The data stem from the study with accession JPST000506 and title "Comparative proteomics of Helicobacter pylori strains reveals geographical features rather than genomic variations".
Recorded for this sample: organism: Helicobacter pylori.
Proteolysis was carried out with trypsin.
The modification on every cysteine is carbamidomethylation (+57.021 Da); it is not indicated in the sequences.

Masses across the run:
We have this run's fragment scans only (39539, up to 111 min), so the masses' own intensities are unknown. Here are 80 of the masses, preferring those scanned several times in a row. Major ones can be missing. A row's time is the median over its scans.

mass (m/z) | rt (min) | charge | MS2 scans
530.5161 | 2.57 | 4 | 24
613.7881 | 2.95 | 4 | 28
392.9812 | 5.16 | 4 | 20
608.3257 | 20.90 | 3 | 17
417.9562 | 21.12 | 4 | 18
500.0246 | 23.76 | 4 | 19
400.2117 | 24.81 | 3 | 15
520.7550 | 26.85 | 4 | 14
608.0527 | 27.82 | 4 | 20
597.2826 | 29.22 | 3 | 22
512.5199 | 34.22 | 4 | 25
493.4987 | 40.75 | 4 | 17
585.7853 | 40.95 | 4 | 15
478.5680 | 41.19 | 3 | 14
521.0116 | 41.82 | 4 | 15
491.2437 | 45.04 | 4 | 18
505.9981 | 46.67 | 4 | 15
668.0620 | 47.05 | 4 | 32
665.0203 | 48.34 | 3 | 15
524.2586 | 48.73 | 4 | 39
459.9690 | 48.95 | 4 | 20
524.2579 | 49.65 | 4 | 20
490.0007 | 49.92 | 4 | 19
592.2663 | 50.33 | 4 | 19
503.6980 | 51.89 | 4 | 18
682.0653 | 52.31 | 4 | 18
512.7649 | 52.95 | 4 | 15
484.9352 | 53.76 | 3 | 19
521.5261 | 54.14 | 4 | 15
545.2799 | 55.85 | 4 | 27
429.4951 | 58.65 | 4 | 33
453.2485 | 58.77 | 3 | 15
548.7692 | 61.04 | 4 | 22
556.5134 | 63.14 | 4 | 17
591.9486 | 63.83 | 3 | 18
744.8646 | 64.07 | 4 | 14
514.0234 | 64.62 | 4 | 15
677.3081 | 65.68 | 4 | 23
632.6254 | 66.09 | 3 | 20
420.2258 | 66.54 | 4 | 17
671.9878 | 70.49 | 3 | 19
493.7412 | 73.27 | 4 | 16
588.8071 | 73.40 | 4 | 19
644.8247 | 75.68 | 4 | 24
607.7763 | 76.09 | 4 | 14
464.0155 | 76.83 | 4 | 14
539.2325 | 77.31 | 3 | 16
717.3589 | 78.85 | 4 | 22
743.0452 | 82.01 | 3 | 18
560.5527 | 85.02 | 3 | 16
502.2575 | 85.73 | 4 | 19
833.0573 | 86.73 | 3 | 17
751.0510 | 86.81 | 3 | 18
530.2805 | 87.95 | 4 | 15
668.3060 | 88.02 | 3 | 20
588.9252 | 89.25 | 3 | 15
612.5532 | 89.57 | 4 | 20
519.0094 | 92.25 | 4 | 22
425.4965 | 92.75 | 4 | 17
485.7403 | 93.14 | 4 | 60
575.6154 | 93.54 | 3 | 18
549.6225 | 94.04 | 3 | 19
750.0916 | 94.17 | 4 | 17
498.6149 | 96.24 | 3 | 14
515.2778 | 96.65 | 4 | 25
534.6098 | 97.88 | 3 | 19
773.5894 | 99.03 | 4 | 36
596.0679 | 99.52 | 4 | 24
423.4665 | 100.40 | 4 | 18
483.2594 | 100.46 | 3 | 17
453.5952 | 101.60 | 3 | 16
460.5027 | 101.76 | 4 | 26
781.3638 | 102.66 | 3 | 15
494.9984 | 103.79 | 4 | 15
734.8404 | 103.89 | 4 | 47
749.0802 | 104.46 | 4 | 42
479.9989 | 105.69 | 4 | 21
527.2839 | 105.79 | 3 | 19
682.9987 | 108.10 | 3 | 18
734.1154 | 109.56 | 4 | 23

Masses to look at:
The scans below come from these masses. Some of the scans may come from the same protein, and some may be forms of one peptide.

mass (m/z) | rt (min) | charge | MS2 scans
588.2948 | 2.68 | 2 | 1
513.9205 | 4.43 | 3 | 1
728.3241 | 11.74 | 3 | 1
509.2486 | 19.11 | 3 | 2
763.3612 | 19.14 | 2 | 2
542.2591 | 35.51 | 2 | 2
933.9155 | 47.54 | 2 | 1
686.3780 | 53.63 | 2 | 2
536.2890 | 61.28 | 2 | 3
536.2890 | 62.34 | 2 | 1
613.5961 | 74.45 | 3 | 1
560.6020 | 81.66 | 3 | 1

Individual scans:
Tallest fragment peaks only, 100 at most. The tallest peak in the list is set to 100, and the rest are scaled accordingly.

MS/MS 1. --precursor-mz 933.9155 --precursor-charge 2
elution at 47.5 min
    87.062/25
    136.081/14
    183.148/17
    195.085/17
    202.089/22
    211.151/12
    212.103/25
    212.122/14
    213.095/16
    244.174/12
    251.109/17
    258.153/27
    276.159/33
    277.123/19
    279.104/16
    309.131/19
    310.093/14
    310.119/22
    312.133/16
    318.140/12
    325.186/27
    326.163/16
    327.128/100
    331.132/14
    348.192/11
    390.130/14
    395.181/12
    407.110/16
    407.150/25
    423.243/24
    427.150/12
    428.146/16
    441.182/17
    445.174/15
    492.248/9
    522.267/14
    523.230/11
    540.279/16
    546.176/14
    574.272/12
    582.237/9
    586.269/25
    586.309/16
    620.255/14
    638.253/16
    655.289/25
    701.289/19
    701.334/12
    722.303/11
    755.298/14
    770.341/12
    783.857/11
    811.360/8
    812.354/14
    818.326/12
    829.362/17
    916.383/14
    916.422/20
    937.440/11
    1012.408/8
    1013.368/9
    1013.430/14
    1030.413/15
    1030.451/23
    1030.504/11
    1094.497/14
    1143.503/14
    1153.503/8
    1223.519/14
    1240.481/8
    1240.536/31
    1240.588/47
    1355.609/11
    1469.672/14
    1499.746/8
Peaks accounted for:
258.153 y2-H2O
276.159 y2
325.186 internal PLN
327.128 internal PND
331.132 internal SQD
445.174 internal NSQD
540.279 internal PLNSQ
586.269 y4
701.334 y5
783.857 y13 2+
811.360 y6-H2O
812.354 y6-NH3
829.362 y6
916.422 y7
1012.408 y8-H2O
1013.430 y8-NH3
1030.451 y8
1143.503 y9
1223.519 y10-NH3
1240.588 y10
1355.609 y11
1469.672 y12
Candidates: {"VSNPNDPLNSQDYFEK": 0.99}
Source protein: Polyphosphate kinase (ppk, A0A7K1NYU7)

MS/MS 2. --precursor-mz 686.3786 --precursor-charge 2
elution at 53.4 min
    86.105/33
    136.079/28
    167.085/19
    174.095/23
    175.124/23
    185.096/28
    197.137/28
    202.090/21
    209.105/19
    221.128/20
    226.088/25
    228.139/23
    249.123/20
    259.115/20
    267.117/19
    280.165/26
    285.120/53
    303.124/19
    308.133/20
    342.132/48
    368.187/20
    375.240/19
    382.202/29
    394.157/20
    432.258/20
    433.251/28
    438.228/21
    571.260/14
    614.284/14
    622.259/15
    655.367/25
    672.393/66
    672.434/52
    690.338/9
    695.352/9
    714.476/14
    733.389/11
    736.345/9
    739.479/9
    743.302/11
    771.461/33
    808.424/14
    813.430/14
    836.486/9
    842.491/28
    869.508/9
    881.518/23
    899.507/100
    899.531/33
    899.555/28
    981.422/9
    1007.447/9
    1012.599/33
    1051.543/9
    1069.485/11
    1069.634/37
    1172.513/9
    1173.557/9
Peaks accounted for:
175.124 y1
202.090 b2
285.120 b3-H2O
303.124 b3
342.132 b4-H2O
375.240 y3
655.367 y6-NH3
672.393 y6
771.461 y7
842.491 y8
881.518 y9-H2O
899.531 y9
1012.599 y10
1069.634 y11
Candidates: {"NSTGIGAVPSISIR": 0.99}
Source protein: Ligand-gated channel (EC518_01550, A0A438XZG7)

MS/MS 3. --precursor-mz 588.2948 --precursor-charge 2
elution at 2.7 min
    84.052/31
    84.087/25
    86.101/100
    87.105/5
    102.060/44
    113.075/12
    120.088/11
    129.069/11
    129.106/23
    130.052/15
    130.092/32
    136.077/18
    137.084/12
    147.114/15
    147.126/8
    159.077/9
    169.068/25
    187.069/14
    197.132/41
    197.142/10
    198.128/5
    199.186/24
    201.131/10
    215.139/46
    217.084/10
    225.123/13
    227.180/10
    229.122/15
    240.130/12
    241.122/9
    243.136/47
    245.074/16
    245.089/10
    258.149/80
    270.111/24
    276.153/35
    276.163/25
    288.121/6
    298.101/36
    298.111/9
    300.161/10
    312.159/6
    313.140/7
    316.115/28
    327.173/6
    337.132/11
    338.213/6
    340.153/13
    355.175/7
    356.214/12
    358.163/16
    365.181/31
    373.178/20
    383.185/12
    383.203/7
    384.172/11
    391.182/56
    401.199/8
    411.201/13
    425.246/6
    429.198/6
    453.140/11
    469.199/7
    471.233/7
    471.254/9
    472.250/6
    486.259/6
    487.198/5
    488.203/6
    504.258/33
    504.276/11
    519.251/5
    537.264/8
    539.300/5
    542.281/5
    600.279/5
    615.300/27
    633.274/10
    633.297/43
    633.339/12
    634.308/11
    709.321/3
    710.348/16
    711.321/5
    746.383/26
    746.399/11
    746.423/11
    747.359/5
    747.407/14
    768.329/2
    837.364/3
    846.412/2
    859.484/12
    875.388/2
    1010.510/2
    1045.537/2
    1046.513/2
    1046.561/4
Peaks accounted for:
147.114 y1
159.077 a2
187.069 b2
258.149 y2-H2O
276.153 y2
288.121 a3
298.101 b3-H2O
316.115 b3
340.153 internal EID-H2O
356.214 internal EIL
358.163 internal EID
365.181 y6-NH3 2+
373.178 y3-H2O
391.182 y3
401.199 a4
411.201 b4-H2O
429.198 b4
486.259 y4-H2O
487.198 internal EIDE
504.258 y4
542.281 b5
615.300 y5-H2O
633.297 y5
634.308 y5 iso1
746.399 y6
747.407 y6 iso1
859.484 y7
1045.537 y9
Candidates: {"EGEILEIDEK via the M+1 peak": 0.99}
Source protein: Methionyl-tRNA formyltransferase (fmt, A0A1Q9JC29)

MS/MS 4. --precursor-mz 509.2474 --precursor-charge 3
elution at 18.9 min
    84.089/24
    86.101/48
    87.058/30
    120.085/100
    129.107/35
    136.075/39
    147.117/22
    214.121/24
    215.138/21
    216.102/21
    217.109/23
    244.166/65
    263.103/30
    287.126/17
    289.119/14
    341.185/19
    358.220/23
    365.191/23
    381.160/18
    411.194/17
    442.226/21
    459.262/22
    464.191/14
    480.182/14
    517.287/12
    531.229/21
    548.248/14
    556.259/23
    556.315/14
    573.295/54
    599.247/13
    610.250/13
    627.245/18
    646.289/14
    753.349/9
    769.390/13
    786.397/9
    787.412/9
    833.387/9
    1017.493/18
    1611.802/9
Peaks accounted for:
87.058 immonium N
120.085 a1
129.107 y1-H2O
136.075 immonium Y
147.117 y1
214.121 internal NV
216.102 internal NT
244.166 y2
263.103 b2
341.185 y3-NH3
358.220 y3
442.226 y4-NH3
459.262 y4
464.191 b4
480.182 internal DSNY
556.259 y5-NH3
573.295 y5
599.247 a5
627.245 b5
769.390 y7-NH3
786.397 y7
787.412 y7 iso1
Candidates: {"FDSNYLNVNTNPK": 0.99}
Source protein: Ligand-gated channel (EC518_01550, A0A438XZG7)

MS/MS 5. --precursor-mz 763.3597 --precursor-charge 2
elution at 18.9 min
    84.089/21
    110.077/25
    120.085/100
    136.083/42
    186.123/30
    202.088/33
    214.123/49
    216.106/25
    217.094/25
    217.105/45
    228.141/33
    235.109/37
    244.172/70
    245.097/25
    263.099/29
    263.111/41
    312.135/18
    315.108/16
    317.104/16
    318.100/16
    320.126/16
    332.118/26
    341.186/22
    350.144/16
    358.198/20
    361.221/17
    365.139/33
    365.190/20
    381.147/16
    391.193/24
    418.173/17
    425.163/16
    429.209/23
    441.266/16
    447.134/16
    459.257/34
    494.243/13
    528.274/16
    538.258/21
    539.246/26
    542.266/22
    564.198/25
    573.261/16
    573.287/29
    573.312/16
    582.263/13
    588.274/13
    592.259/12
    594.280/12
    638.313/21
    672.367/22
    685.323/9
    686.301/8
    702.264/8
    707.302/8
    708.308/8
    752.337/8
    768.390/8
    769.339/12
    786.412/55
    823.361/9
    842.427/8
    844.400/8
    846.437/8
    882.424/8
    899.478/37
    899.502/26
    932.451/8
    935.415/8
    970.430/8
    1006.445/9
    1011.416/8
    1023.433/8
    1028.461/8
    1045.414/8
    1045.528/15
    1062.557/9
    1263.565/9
The same neutral mass as scan 4, in a different charge state and at about the same time. The peaks in common include that scan's b2, y2, y4, y5 and y7.
Peaks accounted for:
120.085 a1
235.109 a2
244.172 y2
245.097 b2-H2O
263.099 b2
317.104 internal DSN
332.118 b3-H2O
341.186 y3-NH3
350.144 b3
358.198 y3
365.139 internal SNY
391.193 internal NYL
429.209 internal NVNT
447.134 b4-NH3
459.257 y4
573.287 y5
672.367 y6
768.390 y7-H2O
786.412 y7
899.502 y8
935.415 b8-H2O
1045.528 y9-NH3
1062.557 y9
Candidates: {"FDSNYLNVNTNPK": 0.99}
Source protein: Ligand-gated channel (EC518_01550, A0A438XZG7)

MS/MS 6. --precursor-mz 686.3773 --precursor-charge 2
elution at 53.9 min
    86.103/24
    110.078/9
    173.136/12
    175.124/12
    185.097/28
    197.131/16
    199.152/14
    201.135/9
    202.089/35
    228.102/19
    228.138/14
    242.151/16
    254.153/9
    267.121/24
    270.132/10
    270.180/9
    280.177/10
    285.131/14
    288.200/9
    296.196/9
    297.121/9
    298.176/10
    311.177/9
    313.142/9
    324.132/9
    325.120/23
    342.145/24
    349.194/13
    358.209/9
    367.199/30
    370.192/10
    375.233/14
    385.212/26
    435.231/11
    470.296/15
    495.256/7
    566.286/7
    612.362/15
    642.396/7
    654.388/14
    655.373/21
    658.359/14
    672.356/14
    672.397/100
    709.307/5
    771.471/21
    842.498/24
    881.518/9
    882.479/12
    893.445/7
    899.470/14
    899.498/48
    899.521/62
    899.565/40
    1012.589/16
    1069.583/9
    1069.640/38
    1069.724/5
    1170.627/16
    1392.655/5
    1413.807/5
The same precursor as scan 2. Shared peaks include scan 2's y1, y3, y6, y7, y8, y9, y10 and y11.
Peaks accounted for:
175.124 y1
197.131 internal VP
202.089 b2
242.151 internal IGA
288.200 y2
298.176 internal PSI
342.145 b4-H2O
358.209 y3-NH3
375.233 y3
385.212 internal PSIS
470.296 y4-H2O
654.388 y6-H2O
655.373 y6-NH3
672.397 y6
771.471 y7
842.498 y8
881.518 y9-H2O
882.479 y9-NH3
899.521 y9
1012.589 y10
1069.640 y11
Candidates: {"NSTGIGAVPSISIR": 0.99}
Source protein: Ligand-gated channel (EC518_01550, A0A438XZG7)

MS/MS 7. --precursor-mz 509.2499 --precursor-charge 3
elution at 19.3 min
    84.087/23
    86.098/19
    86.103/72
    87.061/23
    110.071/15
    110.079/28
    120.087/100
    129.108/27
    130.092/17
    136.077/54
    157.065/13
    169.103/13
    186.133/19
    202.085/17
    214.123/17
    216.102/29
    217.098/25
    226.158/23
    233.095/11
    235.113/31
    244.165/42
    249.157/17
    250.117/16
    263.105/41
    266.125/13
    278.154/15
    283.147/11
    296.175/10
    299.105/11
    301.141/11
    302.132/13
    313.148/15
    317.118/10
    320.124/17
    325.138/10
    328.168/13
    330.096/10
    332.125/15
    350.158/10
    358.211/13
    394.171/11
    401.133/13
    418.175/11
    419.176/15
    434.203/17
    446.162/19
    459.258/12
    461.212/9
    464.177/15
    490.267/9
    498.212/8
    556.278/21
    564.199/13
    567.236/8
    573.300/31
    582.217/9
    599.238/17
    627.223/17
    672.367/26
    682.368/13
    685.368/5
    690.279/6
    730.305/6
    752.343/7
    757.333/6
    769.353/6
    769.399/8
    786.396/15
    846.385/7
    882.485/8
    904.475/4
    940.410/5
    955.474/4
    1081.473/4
The same precursor as scan 4 and at about the same time. The peaks in common include scan 4's b2, y2, y3, y4, y5 and y7.
Peaks accounted for:
86.098 immonium L/I
136.077 immonium Y
226.158 y2-H2O
235.113 a2
244.165 y2
263.105 b2
278.154 y5-H2O 2+
313.148 internal TNP
328.168 y6-NH3 2+
332.125 b3-H2O
358.211 y3
446.162 b4-H2O
459.258 y4
464.177 b4
490.267 internal YLNV
556.278 y5-NH3
573.300 y5
599.238 a5
627.223 b5
672.367 y6
769.399 y7-NH3
786.396 y7
882.485 y8-NH3
Candidates: {"FDSNYLNVNTNPK": 0.99}
Source protein: Ligand-gated channel (EC518_01550, A0A438XZG7)

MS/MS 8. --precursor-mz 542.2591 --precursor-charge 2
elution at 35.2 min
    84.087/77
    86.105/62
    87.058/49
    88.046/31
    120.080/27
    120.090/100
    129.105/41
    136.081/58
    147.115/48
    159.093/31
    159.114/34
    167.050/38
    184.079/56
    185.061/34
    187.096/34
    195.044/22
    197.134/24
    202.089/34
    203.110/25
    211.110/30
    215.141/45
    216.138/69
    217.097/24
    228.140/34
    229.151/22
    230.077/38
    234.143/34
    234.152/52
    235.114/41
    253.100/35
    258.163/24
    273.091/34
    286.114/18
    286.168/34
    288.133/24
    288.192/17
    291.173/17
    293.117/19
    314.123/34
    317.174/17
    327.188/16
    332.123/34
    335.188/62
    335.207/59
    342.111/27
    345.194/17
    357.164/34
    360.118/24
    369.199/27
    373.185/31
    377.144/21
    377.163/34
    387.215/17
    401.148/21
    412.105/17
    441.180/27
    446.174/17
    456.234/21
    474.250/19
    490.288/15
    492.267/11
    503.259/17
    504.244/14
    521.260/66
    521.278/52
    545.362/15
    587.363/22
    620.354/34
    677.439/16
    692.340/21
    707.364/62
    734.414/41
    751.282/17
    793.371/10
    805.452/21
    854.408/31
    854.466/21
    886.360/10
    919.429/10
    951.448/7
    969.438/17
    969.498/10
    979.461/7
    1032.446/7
Peaks accounted for:
87.058 a1
120.080 immonium F
129.105 y1-H2O
147.115 y1
159.093 immonium W
202.089 a2
216.138 y2-H2O
230.077 b2
234.143 y2
317.174 y3-H2O
335.188 y3
345.194 y6-H2O 2+
360.118 b3-NH3
373.185 internal SVW
377.144 b3
446.174 b4-H2O
503.259 y4-H2O
504.244 y4-NH3
521.278 y4
620.354 y5
707.364 y6
854.466 y7
919.429 b8-H2O
951.448 y8-H2O
969.438 y8
Candidates: {"NDFSVWTSK": 0.99}
Source protein: Ligand-gated channel (EC518_01550, A0A438XZG7)

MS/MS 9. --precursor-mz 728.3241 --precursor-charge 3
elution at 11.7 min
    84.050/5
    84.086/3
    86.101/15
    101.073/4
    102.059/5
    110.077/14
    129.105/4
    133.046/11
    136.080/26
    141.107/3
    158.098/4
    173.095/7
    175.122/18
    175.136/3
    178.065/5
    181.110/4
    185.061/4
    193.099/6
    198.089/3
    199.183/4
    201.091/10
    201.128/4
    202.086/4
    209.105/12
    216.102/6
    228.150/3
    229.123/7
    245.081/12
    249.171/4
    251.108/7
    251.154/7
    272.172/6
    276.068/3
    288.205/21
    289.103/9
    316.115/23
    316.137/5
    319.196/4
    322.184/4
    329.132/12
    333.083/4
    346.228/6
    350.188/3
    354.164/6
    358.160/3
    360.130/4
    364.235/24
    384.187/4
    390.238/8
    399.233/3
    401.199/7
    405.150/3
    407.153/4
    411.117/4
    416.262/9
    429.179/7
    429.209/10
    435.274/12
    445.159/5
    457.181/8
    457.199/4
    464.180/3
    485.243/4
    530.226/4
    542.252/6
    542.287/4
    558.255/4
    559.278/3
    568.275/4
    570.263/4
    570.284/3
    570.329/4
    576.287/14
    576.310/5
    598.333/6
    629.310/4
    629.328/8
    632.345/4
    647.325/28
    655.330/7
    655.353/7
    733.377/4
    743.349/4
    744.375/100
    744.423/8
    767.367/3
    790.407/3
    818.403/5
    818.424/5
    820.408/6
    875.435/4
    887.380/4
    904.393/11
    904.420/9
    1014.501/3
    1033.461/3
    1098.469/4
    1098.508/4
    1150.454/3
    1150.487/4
Peaks accounted for:
101.073 immonium Q
133.046 immonium C(cam)
158.098 y1-NH3
175.122 y1
199.183 a2
288.205 y2
322.184 internal LHA
329.132 internal CPA
333.083 internal GCD
346.228 b3-H2O
360.130 internal ACQ
364.235 b3
399.233 y3-NH3
416.262 y3
429.209 b8-H2O 2+
435.274 b4
457.181 internal PACQ
485.243 internal LHAY
559.278 y4-NH3
570.263 internal PACQL
576.287 y4
598.333 b5
647.325 y5
655.353 b6
744.375 y6
818.424 b7
875.435 b8
887.380 y7-NH3
904.420 y7
1033.461 y8
1150.487 b10
Candidates: {"ILHAYGYGCDECPACQLR": 0.95}
Source protein: a variant or close relative of 7-cyano-7-deazaguanine synthase (queC, O25356)
Probably co-isolated: AEDLITNNDVDYSTNQATAK (3+, m/z 728.34): b2 201.091, b3 316.115, y3 319.196, y4 390.238, b5 542.287, y6 632.345, y7 733.377, y8 820.408, y10 1098.508

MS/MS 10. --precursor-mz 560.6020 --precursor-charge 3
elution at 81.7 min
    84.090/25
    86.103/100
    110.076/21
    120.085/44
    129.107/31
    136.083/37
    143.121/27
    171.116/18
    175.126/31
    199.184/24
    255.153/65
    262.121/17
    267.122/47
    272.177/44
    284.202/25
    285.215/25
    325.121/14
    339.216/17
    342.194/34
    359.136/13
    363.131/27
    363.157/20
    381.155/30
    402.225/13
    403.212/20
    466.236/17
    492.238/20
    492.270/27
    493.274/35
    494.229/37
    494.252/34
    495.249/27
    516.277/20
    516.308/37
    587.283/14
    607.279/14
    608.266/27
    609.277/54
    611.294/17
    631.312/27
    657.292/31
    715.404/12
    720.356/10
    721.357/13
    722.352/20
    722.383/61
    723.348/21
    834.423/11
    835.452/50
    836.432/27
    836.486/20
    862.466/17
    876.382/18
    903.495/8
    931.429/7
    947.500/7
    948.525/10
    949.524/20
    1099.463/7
Peaks accounted for:
175.126 y1
255.153 y2-NH3
272.177 y2
363.131 b3-H2O
381.155 b3
403.212 y3
466.236 a4
494.229 b4
516.308 y4
631.312 y5
657.292 b5
Candidates: {"HENIYFSSADLMPR": 0.95}
Source protein: Polyphosphate kinase (ppk, A0A7K1NYU7)

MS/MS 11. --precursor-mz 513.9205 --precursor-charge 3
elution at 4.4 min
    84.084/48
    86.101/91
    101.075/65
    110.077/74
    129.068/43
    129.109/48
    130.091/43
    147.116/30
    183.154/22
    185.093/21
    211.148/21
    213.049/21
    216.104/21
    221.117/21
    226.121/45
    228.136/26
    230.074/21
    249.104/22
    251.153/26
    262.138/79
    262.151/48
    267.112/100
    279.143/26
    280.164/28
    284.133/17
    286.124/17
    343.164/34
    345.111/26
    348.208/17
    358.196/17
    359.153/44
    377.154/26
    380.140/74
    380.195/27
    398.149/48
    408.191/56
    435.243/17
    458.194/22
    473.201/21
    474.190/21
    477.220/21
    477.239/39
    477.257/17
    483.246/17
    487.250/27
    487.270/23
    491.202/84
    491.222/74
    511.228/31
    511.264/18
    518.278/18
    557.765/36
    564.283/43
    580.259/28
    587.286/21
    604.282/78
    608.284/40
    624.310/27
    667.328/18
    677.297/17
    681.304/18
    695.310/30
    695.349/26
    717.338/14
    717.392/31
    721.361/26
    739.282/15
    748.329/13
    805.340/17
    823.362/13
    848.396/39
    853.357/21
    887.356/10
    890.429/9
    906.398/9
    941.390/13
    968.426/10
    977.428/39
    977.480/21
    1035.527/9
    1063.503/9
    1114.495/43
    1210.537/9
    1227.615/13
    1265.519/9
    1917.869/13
Peaks accounted for:
129.068 b2
130.091 y1-NH3
147.116 y1
216.104 b3
262.138 y2
343.164 internal LND
348.208 internal PIH
359.153 y3-H2O
377.154 y3
380.140 internal HEM-H2O
380.195 internal IHE
398.149 internal HEM
458.194 internal LNDD
473.201 y4-H2O
474.190 y4-NH3
477.239 internal PIHE
487.250 internal EMIL
491.202 y4
511.228 internal IHEM
557.765 y9 2+
587.286 y5-NH3
604.282 y5
608.284 internal PIHEM
717.392 y6
721.361 internal PIHEMI
805.340 b8-H2O
823.362 b8
848.396 y7
977.480 y8
1114.495 y9
1210.537 y10-NH3
1227.615 y10
Candidates: {"GASPIHEMILNDDK": 0.99}
Source protein: Methionyl-tRNA formyltransferase (fmt, A0A1Q9JC29)

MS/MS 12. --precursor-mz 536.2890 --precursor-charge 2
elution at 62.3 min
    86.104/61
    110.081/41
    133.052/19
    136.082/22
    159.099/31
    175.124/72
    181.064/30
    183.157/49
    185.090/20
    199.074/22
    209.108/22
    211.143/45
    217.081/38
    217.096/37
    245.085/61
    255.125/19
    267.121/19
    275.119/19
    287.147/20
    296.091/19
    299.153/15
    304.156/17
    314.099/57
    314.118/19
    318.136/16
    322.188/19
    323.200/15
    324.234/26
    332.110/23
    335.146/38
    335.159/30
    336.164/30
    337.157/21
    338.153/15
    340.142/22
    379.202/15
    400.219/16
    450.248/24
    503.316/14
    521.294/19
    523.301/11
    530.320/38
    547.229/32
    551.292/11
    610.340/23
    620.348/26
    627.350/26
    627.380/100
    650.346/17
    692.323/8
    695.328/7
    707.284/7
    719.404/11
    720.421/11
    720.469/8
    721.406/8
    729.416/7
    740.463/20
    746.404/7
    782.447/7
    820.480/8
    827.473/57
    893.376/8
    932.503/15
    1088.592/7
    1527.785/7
Peaks accounted for:
175.124 y1
217.081 a2
245.085 b2
304.156 y2
314.099 b3-H2O
332.110 b3
400.219 y3-NH3
530.320 y4
610.340 y5-NH3
627.380 y5
740.463 y6
827.473 y7
Candidates: {"DESLPLLER": 0.99}
Source protein: Polyphosphate kinase (ppk, A0A7K1NYU7)
Probably co-isolated: IAHQAVVVNVGASWCPDCR (4+, m/z 535.51): b3 322.188, y2 335.146, b4 450.248, y4 547.229, b6 620.348

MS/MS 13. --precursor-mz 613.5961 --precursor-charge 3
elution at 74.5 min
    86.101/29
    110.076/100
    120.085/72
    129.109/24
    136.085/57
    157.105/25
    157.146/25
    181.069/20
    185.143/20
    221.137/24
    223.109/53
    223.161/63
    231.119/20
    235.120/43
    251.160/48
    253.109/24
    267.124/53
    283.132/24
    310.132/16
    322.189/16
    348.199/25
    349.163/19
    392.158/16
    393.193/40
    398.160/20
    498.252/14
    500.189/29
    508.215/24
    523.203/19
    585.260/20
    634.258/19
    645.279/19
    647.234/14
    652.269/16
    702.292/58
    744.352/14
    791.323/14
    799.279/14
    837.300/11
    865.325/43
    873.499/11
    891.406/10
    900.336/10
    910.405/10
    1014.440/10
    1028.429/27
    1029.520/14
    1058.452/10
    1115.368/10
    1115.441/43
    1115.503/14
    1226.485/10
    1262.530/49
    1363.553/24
Peaks accounted for:
157.105 y1-H2O
393.193 y3
508.215 y4
645.279 y5
702.292 y6
1028.429 y8
1115.441 y9
1262.530 y10
1363.553 y11
Candidates: {"VGGDFTFSYYGHDMSR": 0.99}
Source protein: Ligand-gated channel (EC518_01550, A0A438XZG7)

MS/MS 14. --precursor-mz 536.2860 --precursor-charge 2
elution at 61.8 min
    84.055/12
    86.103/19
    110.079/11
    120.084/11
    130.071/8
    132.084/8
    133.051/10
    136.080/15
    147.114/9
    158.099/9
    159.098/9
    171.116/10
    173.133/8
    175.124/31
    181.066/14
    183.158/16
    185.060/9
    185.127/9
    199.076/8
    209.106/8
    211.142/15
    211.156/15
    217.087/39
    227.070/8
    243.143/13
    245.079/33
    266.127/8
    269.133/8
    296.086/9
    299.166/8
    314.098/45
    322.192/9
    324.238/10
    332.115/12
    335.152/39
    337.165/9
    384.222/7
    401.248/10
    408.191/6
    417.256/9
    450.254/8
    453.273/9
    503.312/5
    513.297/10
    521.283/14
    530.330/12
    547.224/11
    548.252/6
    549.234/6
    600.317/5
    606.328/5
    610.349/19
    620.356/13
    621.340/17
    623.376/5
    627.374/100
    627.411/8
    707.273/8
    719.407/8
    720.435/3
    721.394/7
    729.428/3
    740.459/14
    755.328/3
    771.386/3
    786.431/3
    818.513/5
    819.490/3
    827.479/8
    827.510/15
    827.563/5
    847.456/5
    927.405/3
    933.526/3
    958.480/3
Same precursor as scan 12. Shared peaks include scan 12's b2, b3, y1, y4, y5 and y6.
Peaks accounted for:
158.099 y1-NH3
175.124 y1
217.087 a2
227.070 b2-H2O
245.079 b2
314.098 b3-H2O
324.238 internal LPL
332.115 b3
417.256 y3
453.273 internal PLLE
513.297 y4-NH3
530.330 y4
610.349 y5-NH3
627.374 y5
740.459 y6
827.510 y7
Candidates: {"DESLPLLER": 0.99}
Source protein: Polyphosphate kinase (ppk, A0A7K1NYU7)

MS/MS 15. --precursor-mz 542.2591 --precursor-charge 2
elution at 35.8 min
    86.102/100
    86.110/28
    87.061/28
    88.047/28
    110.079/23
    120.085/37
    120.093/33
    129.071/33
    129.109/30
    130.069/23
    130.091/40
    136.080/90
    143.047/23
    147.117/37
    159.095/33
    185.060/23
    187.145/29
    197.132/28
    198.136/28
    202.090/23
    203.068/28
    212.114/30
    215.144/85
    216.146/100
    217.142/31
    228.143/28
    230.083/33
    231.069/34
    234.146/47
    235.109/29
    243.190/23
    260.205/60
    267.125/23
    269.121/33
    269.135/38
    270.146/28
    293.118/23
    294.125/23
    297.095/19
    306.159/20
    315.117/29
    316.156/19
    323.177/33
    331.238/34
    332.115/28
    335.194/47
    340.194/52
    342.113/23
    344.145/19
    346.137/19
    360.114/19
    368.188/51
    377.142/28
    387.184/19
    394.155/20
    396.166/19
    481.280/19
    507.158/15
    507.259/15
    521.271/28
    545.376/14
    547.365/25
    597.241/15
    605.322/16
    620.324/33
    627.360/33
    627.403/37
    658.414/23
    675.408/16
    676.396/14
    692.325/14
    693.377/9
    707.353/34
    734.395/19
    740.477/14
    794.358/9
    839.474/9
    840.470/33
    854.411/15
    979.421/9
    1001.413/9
The same precursor as scan 8. The peaks in common include scan 8's b2, b3, y1, y2, y3, y4 and y6.
Peaks accounted for:
130.091 y1-NH3
147.117 y1
202.090 a2
230.083 b2
234.146 y2
335.194 y3
360.114 b3-NH3
377.142 b3
521.271 y4
620.324 y5
707.353 y6
854.411 y7
Candidates: {"NDFSVWTSK": 0.99}
Source protein: Ligand-gated channel (EC518_01550, A0A438XZG7)

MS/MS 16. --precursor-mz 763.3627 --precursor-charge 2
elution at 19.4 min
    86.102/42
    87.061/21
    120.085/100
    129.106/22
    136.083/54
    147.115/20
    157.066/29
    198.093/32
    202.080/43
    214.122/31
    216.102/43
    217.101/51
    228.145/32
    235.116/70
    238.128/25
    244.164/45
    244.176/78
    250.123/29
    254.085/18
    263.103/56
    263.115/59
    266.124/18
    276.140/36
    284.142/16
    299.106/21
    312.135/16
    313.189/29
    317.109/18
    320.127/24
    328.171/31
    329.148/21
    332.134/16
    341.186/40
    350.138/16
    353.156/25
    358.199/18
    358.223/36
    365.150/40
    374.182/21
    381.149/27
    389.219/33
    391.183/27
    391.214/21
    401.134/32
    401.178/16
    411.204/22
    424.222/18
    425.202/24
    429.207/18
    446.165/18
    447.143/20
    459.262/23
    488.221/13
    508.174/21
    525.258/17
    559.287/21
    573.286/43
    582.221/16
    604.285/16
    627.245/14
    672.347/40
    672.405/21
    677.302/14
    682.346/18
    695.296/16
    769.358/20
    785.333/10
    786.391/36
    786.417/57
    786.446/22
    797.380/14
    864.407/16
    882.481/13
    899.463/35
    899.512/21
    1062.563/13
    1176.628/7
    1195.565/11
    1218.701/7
Same precursor as scan 5. Shared peaks include scan 5's b2, b3, y3, y4, y5, y7, y8 and y9.
Peaks accounted for:
120.085 a1
129.106 y1-H2O
147.115 y1
235.116 a2
244.164 y2
263.103 b2
317.109 internal DSN
328.171 y6-NH3 2+
332.134 b3-H2O
341.186 y3-NH3
350.138 b3
358.199 y3
365.150 internal SNY
429.207 internal NVNT
446.165 b4-H2O
447.143 b4-NH3
459.262 y4
573.286 y5
627.245 b5
786.417 y7
882.481 y8-NH3
899.512 y8
1062.563 y9
1176.628 y10
Candidates: {"FDSNYLNVNTNPK": 0.99}
Source protein: Ligand-gated channel (EC518_01550, A0A438XZG7)

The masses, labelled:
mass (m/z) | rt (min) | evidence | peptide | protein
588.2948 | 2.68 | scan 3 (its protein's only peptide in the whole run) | EGEILEIDEK via the M+1 peak | fmt (rests on one peptide)
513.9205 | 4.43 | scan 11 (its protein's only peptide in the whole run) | GASPIHEMILNDDK | fmt (rests on one peptide)
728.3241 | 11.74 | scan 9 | ILHAYGYGCDECPACQLR | a variant or close relative of queC
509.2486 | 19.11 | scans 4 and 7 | FDSNYLNVNTNPK | Ligand-gated channel (A0A438XZG7)
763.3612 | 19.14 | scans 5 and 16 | FDSNYLNVNTNPK | Ligand-gated channel (A0A438XZG7)
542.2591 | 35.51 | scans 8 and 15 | NDFSVWTSK | Ligand-gated channel (A0A438XZG7)
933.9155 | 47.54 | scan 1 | VSNPNDPLNSQDYFEK | ppk
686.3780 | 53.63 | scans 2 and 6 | NSTGIGAVPSISIR | Ligand-gated channel (A0A438XZG7)
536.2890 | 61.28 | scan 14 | DESLPLLER | ppk
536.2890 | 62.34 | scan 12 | DESLPLLER | ppk
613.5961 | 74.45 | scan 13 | VGGDFTFSYYGHDMSR | Ligand-gated channel (A0A438XZG7)
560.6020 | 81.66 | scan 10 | HENIYFSSADLMPR | ppk

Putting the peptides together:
- Scans 1, 10, 12 and 14: 3 peptides of Polyphosphate kinase (ppk, A0A7K1NYU7). These scans cover residues 24-32, 594-607 and 654-669 of its 675 residues.
- Scans 2, 4, 5, 6, 7, 8, 13, 15 and 16: 4 peptides of Ligand-gated channel (EC518_01550, A0A438XZG7). These scans cover residues 83-96, 319-334, 338-350 and 482-490 of its 767 residues.
- Scans 3 and 11: 2 peptides of Methionyl-tRNA formyltransferase (fmt, A0A1Q9JC29). These scans cover residues 119-132 and 255-264 of its 306 residues.